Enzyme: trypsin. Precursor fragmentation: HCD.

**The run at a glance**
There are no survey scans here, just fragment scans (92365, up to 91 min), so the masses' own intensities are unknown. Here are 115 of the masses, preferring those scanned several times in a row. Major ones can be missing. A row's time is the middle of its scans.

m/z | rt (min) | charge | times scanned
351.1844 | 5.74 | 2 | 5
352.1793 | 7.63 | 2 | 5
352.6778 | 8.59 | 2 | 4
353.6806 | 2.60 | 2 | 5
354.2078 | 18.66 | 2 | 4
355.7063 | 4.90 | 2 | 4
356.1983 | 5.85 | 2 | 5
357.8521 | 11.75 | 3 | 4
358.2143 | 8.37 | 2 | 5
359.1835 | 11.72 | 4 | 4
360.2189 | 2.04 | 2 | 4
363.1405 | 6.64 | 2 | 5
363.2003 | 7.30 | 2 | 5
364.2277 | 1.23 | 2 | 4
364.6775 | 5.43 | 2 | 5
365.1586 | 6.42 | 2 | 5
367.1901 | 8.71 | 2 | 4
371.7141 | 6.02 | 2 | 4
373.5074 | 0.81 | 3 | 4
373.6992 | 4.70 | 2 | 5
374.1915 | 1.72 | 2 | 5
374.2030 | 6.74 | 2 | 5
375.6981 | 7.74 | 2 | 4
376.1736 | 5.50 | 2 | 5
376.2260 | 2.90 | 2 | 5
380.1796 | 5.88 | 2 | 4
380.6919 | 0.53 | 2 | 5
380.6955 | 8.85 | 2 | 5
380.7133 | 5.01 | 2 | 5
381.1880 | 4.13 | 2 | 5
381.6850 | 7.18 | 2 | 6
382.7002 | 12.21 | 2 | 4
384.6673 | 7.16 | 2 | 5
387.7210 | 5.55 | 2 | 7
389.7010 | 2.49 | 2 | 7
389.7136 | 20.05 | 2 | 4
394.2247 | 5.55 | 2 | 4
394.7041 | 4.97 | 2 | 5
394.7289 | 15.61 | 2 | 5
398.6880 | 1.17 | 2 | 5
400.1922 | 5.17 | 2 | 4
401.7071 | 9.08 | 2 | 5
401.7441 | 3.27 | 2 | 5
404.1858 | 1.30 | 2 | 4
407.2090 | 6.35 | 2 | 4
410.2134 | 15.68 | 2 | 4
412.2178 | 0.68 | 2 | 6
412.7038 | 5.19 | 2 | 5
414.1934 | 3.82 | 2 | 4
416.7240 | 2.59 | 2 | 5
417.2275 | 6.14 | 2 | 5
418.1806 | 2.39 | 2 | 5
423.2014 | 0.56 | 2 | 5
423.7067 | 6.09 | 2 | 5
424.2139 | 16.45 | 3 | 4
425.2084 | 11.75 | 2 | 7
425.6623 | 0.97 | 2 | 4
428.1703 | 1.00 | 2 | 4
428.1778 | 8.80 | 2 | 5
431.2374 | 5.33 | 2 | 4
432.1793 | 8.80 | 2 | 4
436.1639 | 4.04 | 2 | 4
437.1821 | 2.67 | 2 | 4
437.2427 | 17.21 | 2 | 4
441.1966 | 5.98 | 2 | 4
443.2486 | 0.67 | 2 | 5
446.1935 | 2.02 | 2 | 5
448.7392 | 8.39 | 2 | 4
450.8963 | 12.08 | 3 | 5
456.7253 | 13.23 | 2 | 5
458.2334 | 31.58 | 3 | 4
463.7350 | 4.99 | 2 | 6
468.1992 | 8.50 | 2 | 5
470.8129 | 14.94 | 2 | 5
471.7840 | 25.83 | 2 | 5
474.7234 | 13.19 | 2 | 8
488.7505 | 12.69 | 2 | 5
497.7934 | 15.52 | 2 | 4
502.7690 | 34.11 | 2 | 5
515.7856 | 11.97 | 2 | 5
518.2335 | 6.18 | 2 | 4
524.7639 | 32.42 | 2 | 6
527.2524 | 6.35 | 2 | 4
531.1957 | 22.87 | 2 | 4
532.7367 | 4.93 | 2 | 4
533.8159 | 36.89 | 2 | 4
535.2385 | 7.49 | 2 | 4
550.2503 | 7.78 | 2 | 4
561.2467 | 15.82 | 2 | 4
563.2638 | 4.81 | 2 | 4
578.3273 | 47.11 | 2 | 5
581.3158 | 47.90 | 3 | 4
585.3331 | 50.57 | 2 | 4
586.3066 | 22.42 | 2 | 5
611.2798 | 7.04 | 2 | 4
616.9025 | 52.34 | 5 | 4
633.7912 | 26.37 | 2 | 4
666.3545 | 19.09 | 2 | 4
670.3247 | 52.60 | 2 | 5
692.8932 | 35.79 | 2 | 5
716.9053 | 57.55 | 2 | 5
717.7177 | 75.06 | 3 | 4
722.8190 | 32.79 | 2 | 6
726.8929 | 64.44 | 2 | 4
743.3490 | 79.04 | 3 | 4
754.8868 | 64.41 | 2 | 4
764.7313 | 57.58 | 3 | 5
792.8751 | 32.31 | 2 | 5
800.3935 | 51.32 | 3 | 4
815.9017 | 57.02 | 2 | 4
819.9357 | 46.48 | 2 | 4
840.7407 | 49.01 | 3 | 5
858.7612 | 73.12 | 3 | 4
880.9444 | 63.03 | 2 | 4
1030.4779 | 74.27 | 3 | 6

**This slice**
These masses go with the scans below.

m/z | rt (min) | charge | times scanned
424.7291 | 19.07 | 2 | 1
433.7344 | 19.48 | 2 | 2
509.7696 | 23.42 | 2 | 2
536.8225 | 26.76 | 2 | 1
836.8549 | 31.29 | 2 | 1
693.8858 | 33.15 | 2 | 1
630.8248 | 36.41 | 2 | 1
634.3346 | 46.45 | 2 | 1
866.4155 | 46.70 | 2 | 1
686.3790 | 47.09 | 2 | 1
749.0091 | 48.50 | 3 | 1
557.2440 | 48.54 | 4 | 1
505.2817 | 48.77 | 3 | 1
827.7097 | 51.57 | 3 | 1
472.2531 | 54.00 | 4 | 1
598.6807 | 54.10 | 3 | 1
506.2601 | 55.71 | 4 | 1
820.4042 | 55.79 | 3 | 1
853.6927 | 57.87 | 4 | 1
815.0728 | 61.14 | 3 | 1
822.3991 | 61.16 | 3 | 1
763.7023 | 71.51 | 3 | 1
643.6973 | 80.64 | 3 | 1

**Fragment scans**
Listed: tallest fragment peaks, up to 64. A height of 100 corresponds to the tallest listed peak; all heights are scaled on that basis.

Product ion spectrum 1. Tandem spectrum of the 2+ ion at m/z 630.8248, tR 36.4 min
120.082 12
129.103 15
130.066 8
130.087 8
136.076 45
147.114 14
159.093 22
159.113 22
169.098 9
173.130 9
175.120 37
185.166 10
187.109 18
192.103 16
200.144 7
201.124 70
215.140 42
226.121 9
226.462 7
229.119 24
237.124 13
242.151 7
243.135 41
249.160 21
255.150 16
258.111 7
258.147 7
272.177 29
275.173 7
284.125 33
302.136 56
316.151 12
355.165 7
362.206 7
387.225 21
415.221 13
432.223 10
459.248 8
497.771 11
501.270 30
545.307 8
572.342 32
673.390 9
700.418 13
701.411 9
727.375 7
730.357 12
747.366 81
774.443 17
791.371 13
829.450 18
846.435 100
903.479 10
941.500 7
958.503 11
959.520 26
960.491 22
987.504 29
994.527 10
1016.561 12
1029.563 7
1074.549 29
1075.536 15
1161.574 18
Assignment: VSDIVDSIQER (0.99)
Annotation: y1 +R at 175.120, y3 +QE at 432.223, y4 +I at 545.307, y6 +DS at 747.366, y7 +V at 846.435, y8 +I at 959.520, y9 +D at 1074.549, y10 +S at 1161.574, b2 +VS at 187.109, b3 +D at 302.136, b4 +I at 415.221, b2-H2O at 169.098, b3-H2O at 284.125, a2 at 159.113, a4 at 387.225, internal-SDI at 316.151

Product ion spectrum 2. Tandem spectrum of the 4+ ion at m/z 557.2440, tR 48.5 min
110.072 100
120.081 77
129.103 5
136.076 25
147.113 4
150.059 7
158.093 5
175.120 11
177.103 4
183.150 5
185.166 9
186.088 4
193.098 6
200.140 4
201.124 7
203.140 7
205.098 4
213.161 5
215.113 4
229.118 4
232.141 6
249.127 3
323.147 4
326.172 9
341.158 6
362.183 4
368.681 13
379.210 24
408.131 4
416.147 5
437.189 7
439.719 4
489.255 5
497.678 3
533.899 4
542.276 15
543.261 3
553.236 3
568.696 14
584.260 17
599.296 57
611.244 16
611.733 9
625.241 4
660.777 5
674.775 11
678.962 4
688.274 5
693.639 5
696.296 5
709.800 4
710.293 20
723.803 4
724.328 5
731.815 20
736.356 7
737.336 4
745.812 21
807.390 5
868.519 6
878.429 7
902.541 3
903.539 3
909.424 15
Assignment: FGQEEETYNIVAAHGYFGR + a calcium ion in place of two protons (+37.947 Da) (site open) (0.90)
Annotation: y1 +R at 175.120, y2 +G at 232.141, y3 +F at 379.210, y4 +Y at 542.276, y5 +G at 599.296, y6 +H at 736.356, y6²⁺ at 368.681, y7 +A at 807.390, y8 +A at 878.429, y8²⁺ at 439.719, y9²⁺ +V at 489.255, y18³⁺ at 693.639, b2 +FG at 205.098, y1-NH3 at 158.093, y2-NH3 at 215.113, y3-NH3 at 362.183, a2 at 177.103, internal-IV-CO at 185.166, internal-GQ at 186.088, internal-IV at 213.161, imm(H) at 110.072, imm(F) at 120.081, imm(Y) at 136.076

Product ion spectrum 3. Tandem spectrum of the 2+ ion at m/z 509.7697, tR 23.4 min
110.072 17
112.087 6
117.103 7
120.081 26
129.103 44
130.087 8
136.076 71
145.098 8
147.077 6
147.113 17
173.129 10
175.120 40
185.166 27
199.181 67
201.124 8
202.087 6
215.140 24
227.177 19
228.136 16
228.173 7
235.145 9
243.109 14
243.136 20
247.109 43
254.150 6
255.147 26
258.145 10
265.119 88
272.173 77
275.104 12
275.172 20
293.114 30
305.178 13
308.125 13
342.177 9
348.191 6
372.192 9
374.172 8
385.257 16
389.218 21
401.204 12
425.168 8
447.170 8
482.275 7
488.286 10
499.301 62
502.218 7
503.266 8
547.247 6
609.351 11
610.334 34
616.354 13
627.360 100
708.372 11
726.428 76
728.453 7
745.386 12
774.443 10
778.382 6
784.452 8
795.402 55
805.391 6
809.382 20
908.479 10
Assignment: EYVQNIPR (0.99)
Annotation: y1 +R at 175.120, y2 +P at 272.173, y3 +I at 385.257, y4 +N at 499.301, y5 +Q at 627.360, y6 +V at 726.428, b2 +EY at 293.114, y2-NH3 at 255.147, y4-NH3 at 482.275, y5-NH3 at 610.334, b2-H2O at 275.104, b3-H2O at 374.172, a2 at 265.119, internal-VQ at 228.136, internal-QN at 243.109, internal-VQN at 342.177, imm(R-NH3) at 112.087, imm(Y) at 136.076

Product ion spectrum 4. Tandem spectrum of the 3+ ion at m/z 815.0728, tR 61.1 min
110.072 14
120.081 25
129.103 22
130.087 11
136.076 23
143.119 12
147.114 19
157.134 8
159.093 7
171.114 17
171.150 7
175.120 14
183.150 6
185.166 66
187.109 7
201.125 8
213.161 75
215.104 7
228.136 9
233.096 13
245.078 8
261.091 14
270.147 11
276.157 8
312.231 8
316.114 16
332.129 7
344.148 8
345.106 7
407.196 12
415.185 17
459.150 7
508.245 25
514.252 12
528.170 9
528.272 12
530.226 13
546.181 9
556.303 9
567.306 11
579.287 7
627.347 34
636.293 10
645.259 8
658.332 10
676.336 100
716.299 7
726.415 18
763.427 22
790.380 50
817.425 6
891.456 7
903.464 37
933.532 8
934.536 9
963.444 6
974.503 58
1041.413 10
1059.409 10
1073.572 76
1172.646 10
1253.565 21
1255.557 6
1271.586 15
Assignment: LVVDEAVNDDNSVVALNPATMEK (0.99)
Annotation: y1 +K at 147.114, y2 +E at 276.157, y3 +M at 407.196, y4 +T at 508.245, y5 +A at 579.287, y6 +P at 676.336, y7 +N at 790.380, y8 +L at 903.464, y9 +A at 974.503, y10 +V at 1073.572, y11 +V at 1172.646, b2 +LV at 213.161, b3 +V at 312.231, b5 +DE at 556.303, b6 +A at 627.347, b7 +V at 726.415, b12 at 1271.586, y1-H2O at 129.103, y1-NH3 at 130.087, y6-H2O at 658.332, b12-H2O at 1253.565, a2 at 185.166, internal-AV-CO at 143.119, internal-AV at 171.114, internal-SV at 187.109, internal-VD at 215.104, internal-LN at 228.136, internal-TM at 233.096, internal-DE at 245.078, internal-PAT at 270.147, internal-DEA at 316.114, internal-VDE at 344.148, internal-NDD at 345.106, internal-VDEA at 415.185, internal-NDDN at 459.150
Probably mixed in: MEAQEAENLLQHLGIPVPHSAR (3+), giving y1 at 175.120, b2 at 261.091, b3 at 332.129, y5 at 567.306, y7 at 763.427, y9 at 933.532

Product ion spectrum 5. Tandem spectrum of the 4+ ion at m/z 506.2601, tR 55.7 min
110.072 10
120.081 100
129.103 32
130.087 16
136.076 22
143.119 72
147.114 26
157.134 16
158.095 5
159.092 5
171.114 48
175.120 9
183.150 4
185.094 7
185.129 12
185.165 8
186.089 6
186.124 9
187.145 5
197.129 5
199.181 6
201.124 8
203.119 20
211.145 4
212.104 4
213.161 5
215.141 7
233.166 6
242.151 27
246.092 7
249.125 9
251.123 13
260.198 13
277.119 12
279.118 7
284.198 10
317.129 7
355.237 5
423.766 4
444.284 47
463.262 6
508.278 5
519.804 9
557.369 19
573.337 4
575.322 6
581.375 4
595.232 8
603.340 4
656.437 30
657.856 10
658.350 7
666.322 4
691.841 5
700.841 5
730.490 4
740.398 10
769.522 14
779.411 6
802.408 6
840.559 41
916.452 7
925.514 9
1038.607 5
Assignment: FMMNALFEIGKHDEVLK (0.99)
Annotation: y1 +K at 147.114, y2 +L at 260.198, y5 +DEV at 603.340, y6 +H at 740.398, y8 +GK at 925.514, y8²⁺ at 463.262, y9 +I at 1038.607, y9²⁺ at 519.804, y11²⁺ +FE at 657.856, b2 +FM at 279.118, y1-H2O at 129.103, y1-NH3 at 130.087, y10-H2O²⁺ at 575.322, a2 at 251.123, internal-MNA at 317.129, imm(H) at 110.072, imm(F) at 120.081

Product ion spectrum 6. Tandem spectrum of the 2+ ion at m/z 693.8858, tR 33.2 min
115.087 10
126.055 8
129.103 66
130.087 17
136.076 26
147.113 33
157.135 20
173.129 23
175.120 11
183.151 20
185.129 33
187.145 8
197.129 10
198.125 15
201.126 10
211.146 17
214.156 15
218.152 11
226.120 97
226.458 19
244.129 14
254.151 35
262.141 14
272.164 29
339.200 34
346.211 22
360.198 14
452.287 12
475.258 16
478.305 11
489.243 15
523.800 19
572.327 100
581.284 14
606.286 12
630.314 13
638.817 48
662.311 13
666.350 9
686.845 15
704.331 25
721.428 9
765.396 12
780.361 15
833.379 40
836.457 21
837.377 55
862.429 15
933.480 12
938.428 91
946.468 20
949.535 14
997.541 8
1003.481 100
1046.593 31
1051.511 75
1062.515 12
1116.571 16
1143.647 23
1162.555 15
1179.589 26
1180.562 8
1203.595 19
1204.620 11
Assignment: KDPPLAVYQLDK (0.99)
Annotation: y1 +K at 147.113, y2 +D at 262.141, y5 +YQL at 666.350, y7 +AV at 836.457, y8 +L at 949.535, y9 +P at 1046.593, y9²⁺ at 523.800, y10 +P at 1143.647, y10²⁺ at 572.327, b2 +KD at 244.129, b7 at 721.428, y1-H2O at 129.103, y1-NH3 at 130.087, b2-H2O at 226.120, internal-PPLAV at 478.305, imm(Y) at 136.076
Probably mixed in: LASIGLENTEANR (2+), giving y1 at 175.120, b2 at 185.129, b3 at 272.164, y3 at 360.198, y4 at 489.243, y6 at 704.331, y7 at 833.379, y8 at 946.468, y9 at 1003.481, y10 at 1116.571, y11 at 1203.595

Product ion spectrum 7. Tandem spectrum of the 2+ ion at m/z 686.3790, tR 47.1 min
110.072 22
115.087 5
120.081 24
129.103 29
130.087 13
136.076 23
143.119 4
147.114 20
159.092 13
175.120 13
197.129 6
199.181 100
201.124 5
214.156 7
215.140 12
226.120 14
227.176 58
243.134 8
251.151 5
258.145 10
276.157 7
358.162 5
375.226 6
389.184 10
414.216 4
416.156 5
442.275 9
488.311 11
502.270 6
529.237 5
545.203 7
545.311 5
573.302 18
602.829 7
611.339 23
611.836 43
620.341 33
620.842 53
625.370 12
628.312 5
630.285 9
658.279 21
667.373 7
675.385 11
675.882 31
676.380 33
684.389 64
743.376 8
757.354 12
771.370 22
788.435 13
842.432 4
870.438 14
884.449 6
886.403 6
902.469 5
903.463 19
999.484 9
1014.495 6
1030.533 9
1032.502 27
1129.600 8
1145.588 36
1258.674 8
Assignment: ILLEDYHLVEK (0.99)
Annotation: y1 +K at 147.114, y2 +E at 276.157, y3 +V at 375.226, y4 +L at 488.311, y5 +H at 625.370, y6 +Y at 788.435, y7 +D at 903.463, y8 +E at 1032.502, y9 +L at 1145.588, y9²⁺ at 573.302, y10 +L at 1258.674, b2 +IL at 227.176, b7 at 884.449, y1-H2O at 129.103, y1-NH3 at 130.087, y2-H2O at 258.145, y8-H2O at 1014.495, y10-H2O²⁺ at 620.842, a2 at 199.181, internal-LE-CO at 215.140, internal-LE at 243.134, internal-HL at 251.151, internal-LED at 358.162, internal-YHL at 414.216, internal-DYH at 416.156, internal-EDYH at 545.203, imm(H) at 110.072, imm(Y) at 136.076

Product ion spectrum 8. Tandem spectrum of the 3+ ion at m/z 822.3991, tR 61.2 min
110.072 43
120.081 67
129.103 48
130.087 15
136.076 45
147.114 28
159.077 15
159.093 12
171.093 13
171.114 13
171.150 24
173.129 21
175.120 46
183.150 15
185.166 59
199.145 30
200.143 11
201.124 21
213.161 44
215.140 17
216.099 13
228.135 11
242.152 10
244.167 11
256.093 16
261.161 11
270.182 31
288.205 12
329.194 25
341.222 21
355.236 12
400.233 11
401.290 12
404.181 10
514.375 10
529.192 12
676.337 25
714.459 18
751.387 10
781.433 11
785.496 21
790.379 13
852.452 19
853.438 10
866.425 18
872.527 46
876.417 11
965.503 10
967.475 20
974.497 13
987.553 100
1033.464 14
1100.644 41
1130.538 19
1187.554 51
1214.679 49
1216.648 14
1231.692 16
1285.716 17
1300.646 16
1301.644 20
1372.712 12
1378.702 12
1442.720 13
Assignment: LVVDEAVNDDNSVVALNPATMEK plus a sodium ion in place of a proton (+21.982 Da), site not determined (0.40)
Annotation: y1 +K at 147.114, y6 at 676.337, y7 +N at 790.379, y9 +AL at 974.497, b2 +LV at 213.161, y1-H2O at 129.103, y1-NH3 at 130.087, a2 at 185.166

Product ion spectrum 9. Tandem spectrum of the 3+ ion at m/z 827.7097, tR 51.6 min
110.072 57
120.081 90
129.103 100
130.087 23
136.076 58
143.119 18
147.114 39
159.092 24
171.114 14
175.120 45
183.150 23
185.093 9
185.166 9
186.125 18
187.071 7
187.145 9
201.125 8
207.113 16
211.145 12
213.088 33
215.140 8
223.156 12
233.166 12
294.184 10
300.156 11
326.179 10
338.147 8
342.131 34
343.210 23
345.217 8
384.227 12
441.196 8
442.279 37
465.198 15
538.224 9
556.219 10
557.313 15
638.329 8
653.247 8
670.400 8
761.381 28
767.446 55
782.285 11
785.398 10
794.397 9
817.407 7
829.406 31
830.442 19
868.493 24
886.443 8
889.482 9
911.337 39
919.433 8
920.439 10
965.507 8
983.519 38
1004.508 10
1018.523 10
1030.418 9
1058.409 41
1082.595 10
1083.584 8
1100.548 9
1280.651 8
Assignment: EAHAEDEEFPDEVDTPLDVPAR (0.99)
Annotation: y1 +R at 175.120, y3 +PA at 343.210, y4 +V at 442.279, y5 +D at 557.313, y6 +L at 670.400, y7 +P at 767.446, y7²⁺ at 384.227, y8 +T at 868.493, y9 +D at 983.519, y10 +V at 1082.595, b3 +EAH at 338.147, b5 +AE at 538.224, b6 +D at 653.247, b7 +E at 782.285, b8 +E at 911.337, b9 +F at 1058.409, y3-NH3 at 326.179, y9-H2O at 965.507, a9 at 1030.418, internal-PL-CO at 183.150, internal-PD-CO at 185.093, internal-PL at 211.145, internal-PD at 213.088, internal-PDE at 342.131, imm(H) at 110.072, imm(F) at 120.081

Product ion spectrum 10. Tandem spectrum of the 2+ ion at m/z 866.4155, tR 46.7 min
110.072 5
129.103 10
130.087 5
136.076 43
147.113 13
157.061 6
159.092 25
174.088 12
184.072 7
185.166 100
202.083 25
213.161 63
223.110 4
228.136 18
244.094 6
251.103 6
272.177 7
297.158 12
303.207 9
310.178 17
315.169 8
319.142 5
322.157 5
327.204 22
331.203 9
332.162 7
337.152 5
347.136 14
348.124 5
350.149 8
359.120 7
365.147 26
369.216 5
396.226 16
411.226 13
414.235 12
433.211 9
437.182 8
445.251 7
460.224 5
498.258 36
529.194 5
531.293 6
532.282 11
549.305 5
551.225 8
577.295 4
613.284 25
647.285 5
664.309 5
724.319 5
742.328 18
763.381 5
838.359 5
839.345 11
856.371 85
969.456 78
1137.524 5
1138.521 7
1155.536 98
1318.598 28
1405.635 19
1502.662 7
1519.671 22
Assignment: VLNSYWINEDSTYK (0.99)
Annotation: y1 +K at 147.113, y2 +Y at 310.178, y3 +T at 411.226, y4 +S at 498.258, y5 +D at 613.284, y6 +E at 742.328, y7 +N at 856.371, y8 +I at 969.456, y9 +W at 1155.536, y10 +Y at 1318.598, y11 +S at 1405.635, y12 +N at 1519.671, b2 +VL at 213.161, b3 +N at 327.204, b4 +S at 414.235, b5 +Y at 577.295, b6 +W at 763.381, y1-H2O at 129.103, y1-NH3 at 130.087, y6-H2O at 724.319, y7-H2O at 838.359, y7-NH3 at 839.345, y9-H2O at 1137.524, y12-NH3 at 1502.662, b4-H2O at 396.226, a2 at 185.166, a5 at 549.305, internal-NS-CO at 174.088, internal-NS-H2O at 184.072, internal-NS at 202.083, internal-SY-CO at 223.110, internal-LN at 228.136, internal-NE at 244.094, internal-SY at 251.103, internal-LNS-H2O at 297.158, internal-LNS at 315.169, internal-YW-CO at 322.157, internal-NSY-H2O at 347.136, internal-YW at 350.149, internal-NED at 359.120, internal-NSY at 365.147, internal-SYW at 437.182, internal-NSYW at 551.225, imm(Y) at 136.076, imm(W) at 159.092, y9-H2O 13C at 1138.521

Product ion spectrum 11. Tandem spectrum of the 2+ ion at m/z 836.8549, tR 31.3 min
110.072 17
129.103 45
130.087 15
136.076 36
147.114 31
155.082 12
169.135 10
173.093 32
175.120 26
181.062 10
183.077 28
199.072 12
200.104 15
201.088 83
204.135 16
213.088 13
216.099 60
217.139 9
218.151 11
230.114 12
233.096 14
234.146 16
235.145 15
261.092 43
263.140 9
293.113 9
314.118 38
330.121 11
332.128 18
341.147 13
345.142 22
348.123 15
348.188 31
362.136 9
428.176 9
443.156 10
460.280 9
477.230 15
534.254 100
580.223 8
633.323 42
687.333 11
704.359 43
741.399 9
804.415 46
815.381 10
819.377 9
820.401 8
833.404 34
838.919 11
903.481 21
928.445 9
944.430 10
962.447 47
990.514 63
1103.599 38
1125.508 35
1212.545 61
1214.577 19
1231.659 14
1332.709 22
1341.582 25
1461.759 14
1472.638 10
Assignment: EAMESYEEAVGENSK (0.99)
Annotation: y1 +K at 147.114, y2 +S at 234.146, y3 +N at 348.188, y4 +E at 477.230, y5 +G at 534.254, y6 +V at 633.323, y7 +A at 704.359, y8 +E at 833.404, y9 +E at 962.447, y10 +Y at 1125.508, y11 +S at 1212.545, y12 +E at 1341.582, y13 +M at 1472.638, b2 +EA at 201.088, b3 +M at 332.128, y1-H2O at 129.103, y1-NH3 at 130.087, y7-NH3 at 687.333, y9-H2O at 944.430, b2-H2O at 183.077, b3-H2O at 314.118, b4-H2O at 443.156, a2 at 173.093, internal-ME-CO at 233.096, internal-ME at 261.092, internal-YE at 293.113, internal-MES at 348.123, imm(Y) at 136.076

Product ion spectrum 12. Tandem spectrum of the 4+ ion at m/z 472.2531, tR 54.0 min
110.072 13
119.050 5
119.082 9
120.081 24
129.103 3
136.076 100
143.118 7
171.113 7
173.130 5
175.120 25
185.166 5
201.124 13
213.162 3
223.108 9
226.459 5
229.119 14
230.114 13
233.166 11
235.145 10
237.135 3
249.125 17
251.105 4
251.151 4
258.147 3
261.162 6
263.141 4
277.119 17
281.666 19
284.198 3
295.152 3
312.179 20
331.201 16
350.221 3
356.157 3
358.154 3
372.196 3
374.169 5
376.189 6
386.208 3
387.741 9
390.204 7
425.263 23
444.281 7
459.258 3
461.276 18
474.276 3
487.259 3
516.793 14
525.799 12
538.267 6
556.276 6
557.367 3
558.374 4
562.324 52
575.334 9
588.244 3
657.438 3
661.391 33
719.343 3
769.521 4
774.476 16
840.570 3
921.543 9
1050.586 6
Assignment: TQSGLSYVEFLVHIHR (0.99)
Annotation: y1 +R at 175.120, y2 +H at 312.179, y3 +I at 425.263, y4 +H at 562.324, y4²⁺ at 281.666, y5 +V at 661.391, y5²⁺ at 331.201, y6 +L at 774.476, y6²⁺ at 387.741, y7 +F at 921.543, y7²⁺ at 461.276, y8 +E at 1050.586, y8²⁺ at 525.799, y9²⁺ +V at 575.334, b2 +TQ at 230.114, b4 +SG at 374.169, b5 +L at 487.259, y2-NH3 at 295.152, y8-H2O²⁺ at 516.793, b4-H2O at 356.157, b6-H2O at 556.276, b7-H2O at 719.343, a5 at 459.258, internal-GL-CO at 143.118, internal-GL at 171.113, internal-LS-CO at 173.130, internal-LV-CO at 185.166, internal-LS at 201.124, internal-LV at 213.162, internal-SY-CO at 223.108, internal-VE at 229.119, internal-FL-CO at 233.166, internal-YV-CO at 235.145, internal-VH at 237.135, internal-EF-CO at 249.125, internal-SY at 251.105, internal-HI at 251.151, internal-SGL at 258.147, internal-FL at 261.162, internal-YV at 263.141, internal-EF at 277.119, internal-LVH at 350.221, internal-EFL-H2O at 372.196, internal-VEF at 376.189, internal-QSGL at 386.208, internal-EFL at 390.204, imm(H) at 110.072, imm(F) at 120.081, imm(Y) at 136.076

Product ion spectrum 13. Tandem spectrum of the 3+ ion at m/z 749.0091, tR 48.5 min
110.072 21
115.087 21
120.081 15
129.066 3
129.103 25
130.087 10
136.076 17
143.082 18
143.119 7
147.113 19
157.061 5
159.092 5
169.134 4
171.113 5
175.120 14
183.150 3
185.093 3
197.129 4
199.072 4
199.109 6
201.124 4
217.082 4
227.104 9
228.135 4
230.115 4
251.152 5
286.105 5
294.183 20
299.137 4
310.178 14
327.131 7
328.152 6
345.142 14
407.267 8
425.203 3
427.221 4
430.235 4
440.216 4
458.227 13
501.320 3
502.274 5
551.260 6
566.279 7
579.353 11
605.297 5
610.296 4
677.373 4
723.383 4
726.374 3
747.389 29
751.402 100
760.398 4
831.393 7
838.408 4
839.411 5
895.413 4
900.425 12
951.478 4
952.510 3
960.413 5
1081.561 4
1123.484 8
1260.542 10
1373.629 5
Assignment: AASSEPETVLHYEFMQDYK (0.99)
Annotation: y1 +K at 147.113, y2 +Y at 310.178, y3 +D at 425.203, y7 at 960.413, y8 +Y at 1123.484, y9 +H at 1260.542, y10 +L at 1373.629, y14²⁺ at 900.425, b2 +AA at 143.082, b3 +S at 230.115, y1-H2O at 129.103, y1-NH3 at 130.087, b4-H2O at 299.137, a2 at 115.087, internal-PET at 328.152, internal-PETV at 427.221, imm(H) at 110.072, imm(F) at 120.081, imm(Y) at 136.076

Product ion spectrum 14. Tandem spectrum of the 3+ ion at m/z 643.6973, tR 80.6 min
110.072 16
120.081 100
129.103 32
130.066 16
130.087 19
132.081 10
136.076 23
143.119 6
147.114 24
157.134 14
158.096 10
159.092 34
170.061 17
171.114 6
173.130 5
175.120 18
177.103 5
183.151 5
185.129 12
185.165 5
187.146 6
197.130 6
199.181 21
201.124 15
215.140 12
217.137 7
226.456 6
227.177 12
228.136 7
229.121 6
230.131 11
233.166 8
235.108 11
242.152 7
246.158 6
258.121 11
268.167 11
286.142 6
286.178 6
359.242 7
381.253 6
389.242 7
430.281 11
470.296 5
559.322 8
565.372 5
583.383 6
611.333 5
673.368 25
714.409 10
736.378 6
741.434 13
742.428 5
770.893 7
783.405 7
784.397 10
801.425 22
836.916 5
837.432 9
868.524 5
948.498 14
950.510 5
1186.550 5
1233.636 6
Assignment: LLATLALGDLFQNEALAR (0.99)
Annotation: y1 +R at 175.120, y2 +A at 246.158, y3 +L at 359.242, y4 +A at 430.281, y5 +E at 559.322, y6 +N at 673.368, y7 +Q at 801.425, y8 +F at 948.498, y11 +GDL at 1233.636, b2 +LL at 227.177, b6 at 583.383, b9 +LGD at 868.524, y1-NH3 at 158.096, y7-H2O at 783.405, y7-NH3 at 784.397, b4-H2O at 381.253, b6-H2O at 565.372, a2 at 199.181, internal-ALG at 242.152, internal-LAT-H2O at 268.167, internal-LGD at 286.142, internal-LAT at 286.178, imm(F) at 120.081

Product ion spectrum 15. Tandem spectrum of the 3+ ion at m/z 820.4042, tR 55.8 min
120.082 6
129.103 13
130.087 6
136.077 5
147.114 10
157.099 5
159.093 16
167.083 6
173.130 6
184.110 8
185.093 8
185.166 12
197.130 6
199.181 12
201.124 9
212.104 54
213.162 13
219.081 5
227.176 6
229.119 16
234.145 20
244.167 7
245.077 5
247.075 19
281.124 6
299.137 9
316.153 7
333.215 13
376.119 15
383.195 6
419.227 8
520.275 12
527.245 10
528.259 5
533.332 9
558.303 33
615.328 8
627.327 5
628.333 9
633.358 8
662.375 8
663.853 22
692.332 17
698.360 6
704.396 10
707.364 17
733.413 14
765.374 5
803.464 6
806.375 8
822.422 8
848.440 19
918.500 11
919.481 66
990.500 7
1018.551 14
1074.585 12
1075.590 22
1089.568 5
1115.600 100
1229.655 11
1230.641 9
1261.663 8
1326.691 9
Relative to scan 4, this peptide measures about 15.99 Da heavier. Recurring here: scan 4's b2 and y1. Moved by the same mass: scan 4's y6 to 692.332, y7 to 806.375, y9 to 990.500, y10 to 1089.568.
Assignment: LVVDEAVNDDNSVVALNPATM[Oxidation]EK (0.90)
Annotation: y1 +K at 147.114, y3²⁺ +M[Oxidation]E at 212.104, y6 +PAT at 692.332, y7 +N at 806.375, y9 +AL at 990.500, y10 +V at 1089.568, b2 +LV at 213.162, y1-H2O at 129.103, y1-NH3 at 130.087, y6-CH4SO at 628.333, a2 at 185.166

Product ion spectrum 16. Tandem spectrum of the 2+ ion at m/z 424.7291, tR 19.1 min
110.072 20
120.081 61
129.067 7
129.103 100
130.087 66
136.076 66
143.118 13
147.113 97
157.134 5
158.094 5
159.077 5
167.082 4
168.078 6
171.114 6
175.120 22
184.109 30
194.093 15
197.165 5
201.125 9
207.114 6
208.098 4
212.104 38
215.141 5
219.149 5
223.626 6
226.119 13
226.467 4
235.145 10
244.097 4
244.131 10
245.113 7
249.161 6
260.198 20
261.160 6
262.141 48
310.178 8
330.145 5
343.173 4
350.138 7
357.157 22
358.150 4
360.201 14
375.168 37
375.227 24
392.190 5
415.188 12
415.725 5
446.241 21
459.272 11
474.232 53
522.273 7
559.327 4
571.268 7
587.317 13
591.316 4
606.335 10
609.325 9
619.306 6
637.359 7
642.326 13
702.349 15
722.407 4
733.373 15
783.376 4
Assignment: QT[Dehydrated]YVLDK (0.90)
Annotation: y1 +K at 147.113, y2 +D at 262.141, y3 +L at 375.227, y5 +YV at 637.359, b2 +QT[Dehydrated] at 212.104, b3 +Y at 375.168, b4 +V at 474.232, b5 +L at 587.317, b6 +D at 702.349, y1-H2O at 129.103, y1-NH3 at 130.087, y2-H2O at 244.131, y2-NH3 at 245.113, y5-H2O²⁺ at 310.178, b2-H2O at 194.093, b3-H2O at 357.157, a2 at 184.109, a4 at 446.241, a5 at 559.327, p-H2O²⁺ at 415.725, imm(Y) at 136.076

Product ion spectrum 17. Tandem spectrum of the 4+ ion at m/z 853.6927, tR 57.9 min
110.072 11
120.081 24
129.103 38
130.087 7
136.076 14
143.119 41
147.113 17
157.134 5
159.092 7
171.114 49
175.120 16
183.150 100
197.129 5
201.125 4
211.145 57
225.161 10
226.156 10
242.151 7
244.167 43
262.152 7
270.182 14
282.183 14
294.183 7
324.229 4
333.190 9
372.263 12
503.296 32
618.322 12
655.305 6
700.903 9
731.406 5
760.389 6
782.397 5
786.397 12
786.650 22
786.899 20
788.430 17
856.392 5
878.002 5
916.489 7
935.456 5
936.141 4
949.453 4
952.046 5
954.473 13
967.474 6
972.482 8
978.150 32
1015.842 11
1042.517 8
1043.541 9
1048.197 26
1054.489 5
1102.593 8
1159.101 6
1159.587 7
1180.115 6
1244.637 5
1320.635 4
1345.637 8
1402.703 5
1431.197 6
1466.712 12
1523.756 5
Assignment: unassigned

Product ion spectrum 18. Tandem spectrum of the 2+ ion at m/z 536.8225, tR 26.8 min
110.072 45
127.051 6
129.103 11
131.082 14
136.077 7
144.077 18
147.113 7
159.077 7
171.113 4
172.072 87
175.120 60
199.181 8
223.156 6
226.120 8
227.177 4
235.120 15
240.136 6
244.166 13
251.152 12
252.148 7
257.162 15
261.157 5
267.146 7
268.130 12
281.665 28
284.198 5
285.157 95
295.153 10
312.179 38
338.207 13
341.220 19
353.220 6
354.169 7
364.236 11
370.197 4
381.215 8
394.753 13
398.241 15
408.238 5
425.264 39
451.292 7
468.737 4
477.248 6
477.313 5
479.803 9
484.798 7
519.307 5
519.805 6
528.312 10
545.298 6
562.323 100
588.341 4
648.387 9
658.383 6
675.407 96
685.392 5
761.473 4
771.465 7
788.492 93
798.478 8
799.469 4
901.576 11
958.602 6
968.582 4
Assignment: NGLLLHIHR (0.99)
Annotation: y1 +R at 175.120, y2 +H at 312.179, y3 +I at 425.264, y4 +H at 562.323, y4²⁺ at 281.665, y5 +L at 675.407, y5²⁺ at 338.207, y6 +L at 788.492, y6²⁺ at 394.753, y7 +L at 901.576, y7²⁺ at 451.292, y8 +G at 958.602, y8²⁺ at 479.803, b2 +NG at 172.072, b3 +L at 285.157, b4 +L at 398.241, b6 +LH at 648.387, b7 +I at 761.473, y2-NH3 at 295.153, y3-NH3 at 408.238, y4-NH3 at 545.298, y5-NH3 at 658.383, y6-NH3 at 771.465, b3-H2O at 267.146, b3-NH3 at 268.130, b4-NH3 at 381.215, a2 at 144.077, a3 at 257.162, p-NH3²⁺ at 528.312, internal-GL at 171.113, internal-LL-CO at 199.181, internal-LH-CO at 223.156, internal-LL at 227.177, internal-LH at 251.152, internal-GLL at 284.198, internal-LLH at 364.236, imm(H) at 110.072

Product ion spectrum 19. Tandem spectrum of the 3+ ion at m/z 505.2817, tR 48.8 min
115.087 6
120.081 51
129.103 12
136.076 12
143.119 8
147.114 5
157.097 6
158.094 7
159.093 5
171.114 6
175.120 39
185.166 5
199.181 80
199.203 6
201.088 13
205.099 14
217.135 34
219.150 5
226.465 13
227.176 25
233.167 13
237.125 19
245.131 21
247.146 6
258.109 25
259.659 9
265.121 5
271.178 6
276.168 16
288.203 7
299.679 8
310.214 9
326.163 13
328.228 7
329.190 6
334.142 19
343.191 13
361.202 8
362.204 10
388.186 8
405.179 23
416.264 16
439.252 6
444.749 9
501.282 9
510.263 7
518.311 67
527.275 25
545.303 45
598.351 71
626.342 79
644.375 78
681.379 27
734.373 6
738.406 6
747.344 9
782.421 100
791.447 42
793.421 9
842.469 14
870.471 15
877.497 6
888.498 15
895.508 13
Assignment: WRPSVPFVEQLR (0.99)
Annotation: y1 +R at 175.120, y2 +L at 288.203, y3 +Q at 416.264, y4 +E at 545.303, y5 +V at 644.375, y6 +F at 791.447, y7 +P at 888.498, y7²⁺ at 444.749, b2 +WR at 343.191, b4 +PS at 527.275, b5 +V at 626.342, b6²⁺ +P at 362.204, b7 +F at 870.471, y1-NH3 at 158.094, y2-NH3 at 271.178, b2-NH3 at 326.163, a5 at 598.351, a7 at 842.469, imm(F) at 120.081, imm(W) at 159.093

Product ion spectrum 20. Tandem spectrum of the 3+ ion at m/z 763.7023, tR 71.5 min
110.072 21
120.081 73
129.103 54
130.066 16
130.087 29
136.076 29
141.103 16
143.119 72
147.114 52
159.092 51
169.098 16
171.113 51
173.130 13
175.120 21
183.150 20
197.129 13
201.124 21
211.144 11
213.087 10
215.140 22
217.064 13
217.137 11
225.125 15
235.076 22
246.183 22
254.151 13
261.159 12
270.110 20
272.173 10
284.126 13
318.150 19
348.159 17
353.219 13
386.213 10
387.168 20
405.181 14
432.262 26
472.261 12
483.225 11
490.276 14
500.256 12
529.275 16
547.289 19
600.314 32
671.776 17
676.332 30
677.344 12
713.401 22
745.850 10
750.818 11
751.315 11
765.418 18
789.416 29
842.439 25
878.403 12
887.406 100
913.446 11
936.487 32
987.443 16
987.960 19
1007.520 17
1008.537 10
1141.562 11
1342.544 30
Assignment: no reliable match

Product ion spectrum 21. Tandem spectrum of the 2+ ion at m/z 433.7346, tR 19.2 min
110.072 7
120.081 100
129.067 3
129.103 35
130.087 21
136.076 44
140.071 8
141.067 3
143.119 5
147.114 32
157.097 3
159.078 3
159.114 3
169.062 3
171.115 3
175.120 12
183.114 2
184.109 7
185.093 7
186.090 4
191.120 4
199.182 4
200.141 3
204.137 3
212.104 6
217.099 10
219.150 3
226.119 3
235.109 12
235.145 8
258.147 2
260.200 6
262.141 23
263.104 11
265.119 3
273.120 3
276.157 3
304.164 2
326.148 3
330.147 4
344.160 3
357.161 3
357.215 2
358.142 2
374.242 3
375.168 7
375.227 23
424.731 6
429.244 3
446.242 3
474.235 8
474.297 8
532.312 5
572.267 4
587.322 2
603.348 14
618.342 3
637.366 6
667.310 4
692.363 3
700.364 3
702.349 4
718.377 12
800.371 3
Against scan 16, this peptide measures about 18.01 Da heavier. The peaks in common include that scan's y1, y2, y3 and y5.
Assignment: QTYVLDK (0.99)
Annotation: y1 +K at 147.114, y2 +D at 262.141, y3 +L at 375.227, y4 +V at 474.297, y5 +Y at 637.366, y1-H2O at 129.103, y1-NH3 at 130.087, y3-H2O at 357.215, b2-H2O at 212.104, b3-H2O at 375.168, b4-H2O at 474.235, b5-H2O at 587.322, b6-H2O at 702.349, p-H2O²⁺ at 424.731, imm(Y) at 136.076

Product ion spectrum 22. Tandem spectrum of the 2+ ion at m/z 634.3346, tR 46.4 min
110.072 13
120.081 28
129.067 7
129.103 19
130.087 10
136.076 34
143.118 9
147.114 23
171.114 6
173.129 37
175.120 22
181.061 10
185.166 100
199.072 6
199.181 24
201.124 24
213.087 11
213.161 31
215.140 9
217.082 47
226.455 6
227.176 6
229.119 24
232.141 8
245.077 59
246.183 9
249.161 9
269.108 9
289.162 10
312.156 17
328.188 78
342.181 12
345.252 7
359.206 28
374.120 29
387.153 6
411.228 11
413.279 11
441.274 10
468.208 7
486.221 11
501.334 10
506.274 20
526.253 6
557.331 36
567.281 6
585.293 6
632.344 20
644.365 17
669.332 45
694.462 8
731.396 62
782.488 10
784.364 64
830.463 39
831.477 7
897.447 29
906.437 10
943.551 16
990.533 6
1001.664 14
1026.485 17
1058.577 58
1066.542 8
Assignment: LGGGGGVSRHGASR (0.75) or SLGADLAIDYTK at M+1 (0.05)
The evidence is split between these peptides.
Annotation under the best match: y1 +R at 175.120, b2 +LG at 171.114, b5 +GGG at 342.181, b8 +GVS at 585.293, b8-H2O at 567.281, a2 at 143.118, imm(H) at 110.072

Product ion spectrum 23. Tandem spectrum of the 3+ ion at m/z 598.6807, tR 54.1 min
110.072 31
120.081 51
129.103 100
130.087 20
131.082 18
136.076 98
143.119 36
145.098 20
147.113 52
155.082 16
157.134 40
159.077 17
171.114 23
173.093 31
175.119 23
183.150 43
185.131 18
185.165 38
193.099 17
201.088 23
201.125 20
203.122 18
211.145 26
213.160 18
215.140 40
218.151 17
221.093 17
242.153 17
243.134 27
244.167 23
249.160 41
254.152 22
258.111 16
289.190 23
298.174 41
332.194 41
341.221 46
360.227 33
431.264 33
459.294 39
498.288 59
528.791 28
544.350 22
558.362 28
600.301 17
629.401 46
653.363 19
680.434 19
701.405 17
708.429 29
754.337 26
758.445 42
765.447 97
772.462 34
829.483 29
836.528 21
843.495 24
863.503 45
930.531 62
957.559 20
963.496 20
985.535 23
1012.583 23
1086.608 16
Assignment: MRPIPIGVSADLLVGQK (0.99)
Annotation: y1 +K at 147.113, y3 +GQ at 332.194, y4 +V at 431.264, y5 +L at 544.350, y7 +DL at 772.462, y8 +A at 843.495, y9 +S at 930.531, y11 +GV at 1086.608, b4 at 498.288, b5²⁺ +P at 298.174, b6 +I at 708.429, b7 +G at 765.447, y1-H2O at 129.103, y1-NH3 at 130.087, y10-NH3 at 1012.583, a6 at 680.434

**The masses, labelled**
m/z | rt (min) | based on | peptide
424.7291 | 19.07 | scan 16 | QT[Dehydrated]YVLDK
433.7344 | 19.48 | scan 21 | QTYVLDK
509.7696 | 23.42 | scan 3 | EYVQNIPR
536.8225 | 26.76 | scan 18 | NGLLLHIHR
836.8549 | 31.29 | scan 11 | EAMESYEEAVGENSK
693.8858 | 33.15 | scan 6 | KDPPLAVYQLDK
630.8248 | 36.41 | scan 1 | VSDIVDSIQER
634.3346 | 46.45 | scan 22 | LGGGGGVSRHGASR (uncertain)
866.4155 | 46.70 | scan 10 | VLNSYWINEDSTYK
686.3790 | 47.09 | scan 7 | ILLEDYHLVEK
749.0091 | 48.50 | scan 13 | AASSEPETVLHYEFMQDYK
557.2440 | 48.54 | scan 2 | FGQEEETYNIVAAHGYFGR with a calcium ion in place of two protons (+37.947 Da) (unlocalised)
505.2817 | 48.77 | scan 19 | WRPSVPFVEQLR
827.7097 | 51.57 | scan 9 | EAHAEDEEFPDEVDTPLDVPAR
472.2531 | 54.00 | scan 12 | TQSGLSYVEFLVHIHR
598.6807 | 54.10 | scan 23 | MRPIPIGVSADLLVGQK
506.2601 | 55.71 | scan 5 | FMMNALFEIGKHDEVLK
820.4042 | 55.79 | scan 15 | LVVDEAVNDDNSVVALNPATM[Oxidation]EK
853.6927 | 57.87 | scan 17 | not assigned
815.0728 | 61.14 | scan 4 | LVVDEAVNDDNSVVALNPATMEK
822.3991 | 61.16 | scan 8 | LVVDEAVNDDNSVVALNPATMEK, carrying a sodium ion in place of a proton (+21.982 Da) at an undetermined site (only a guess)
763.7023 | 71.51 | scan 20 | not assigned
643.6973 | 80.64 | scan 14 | LLATLALGDLFQNEALAR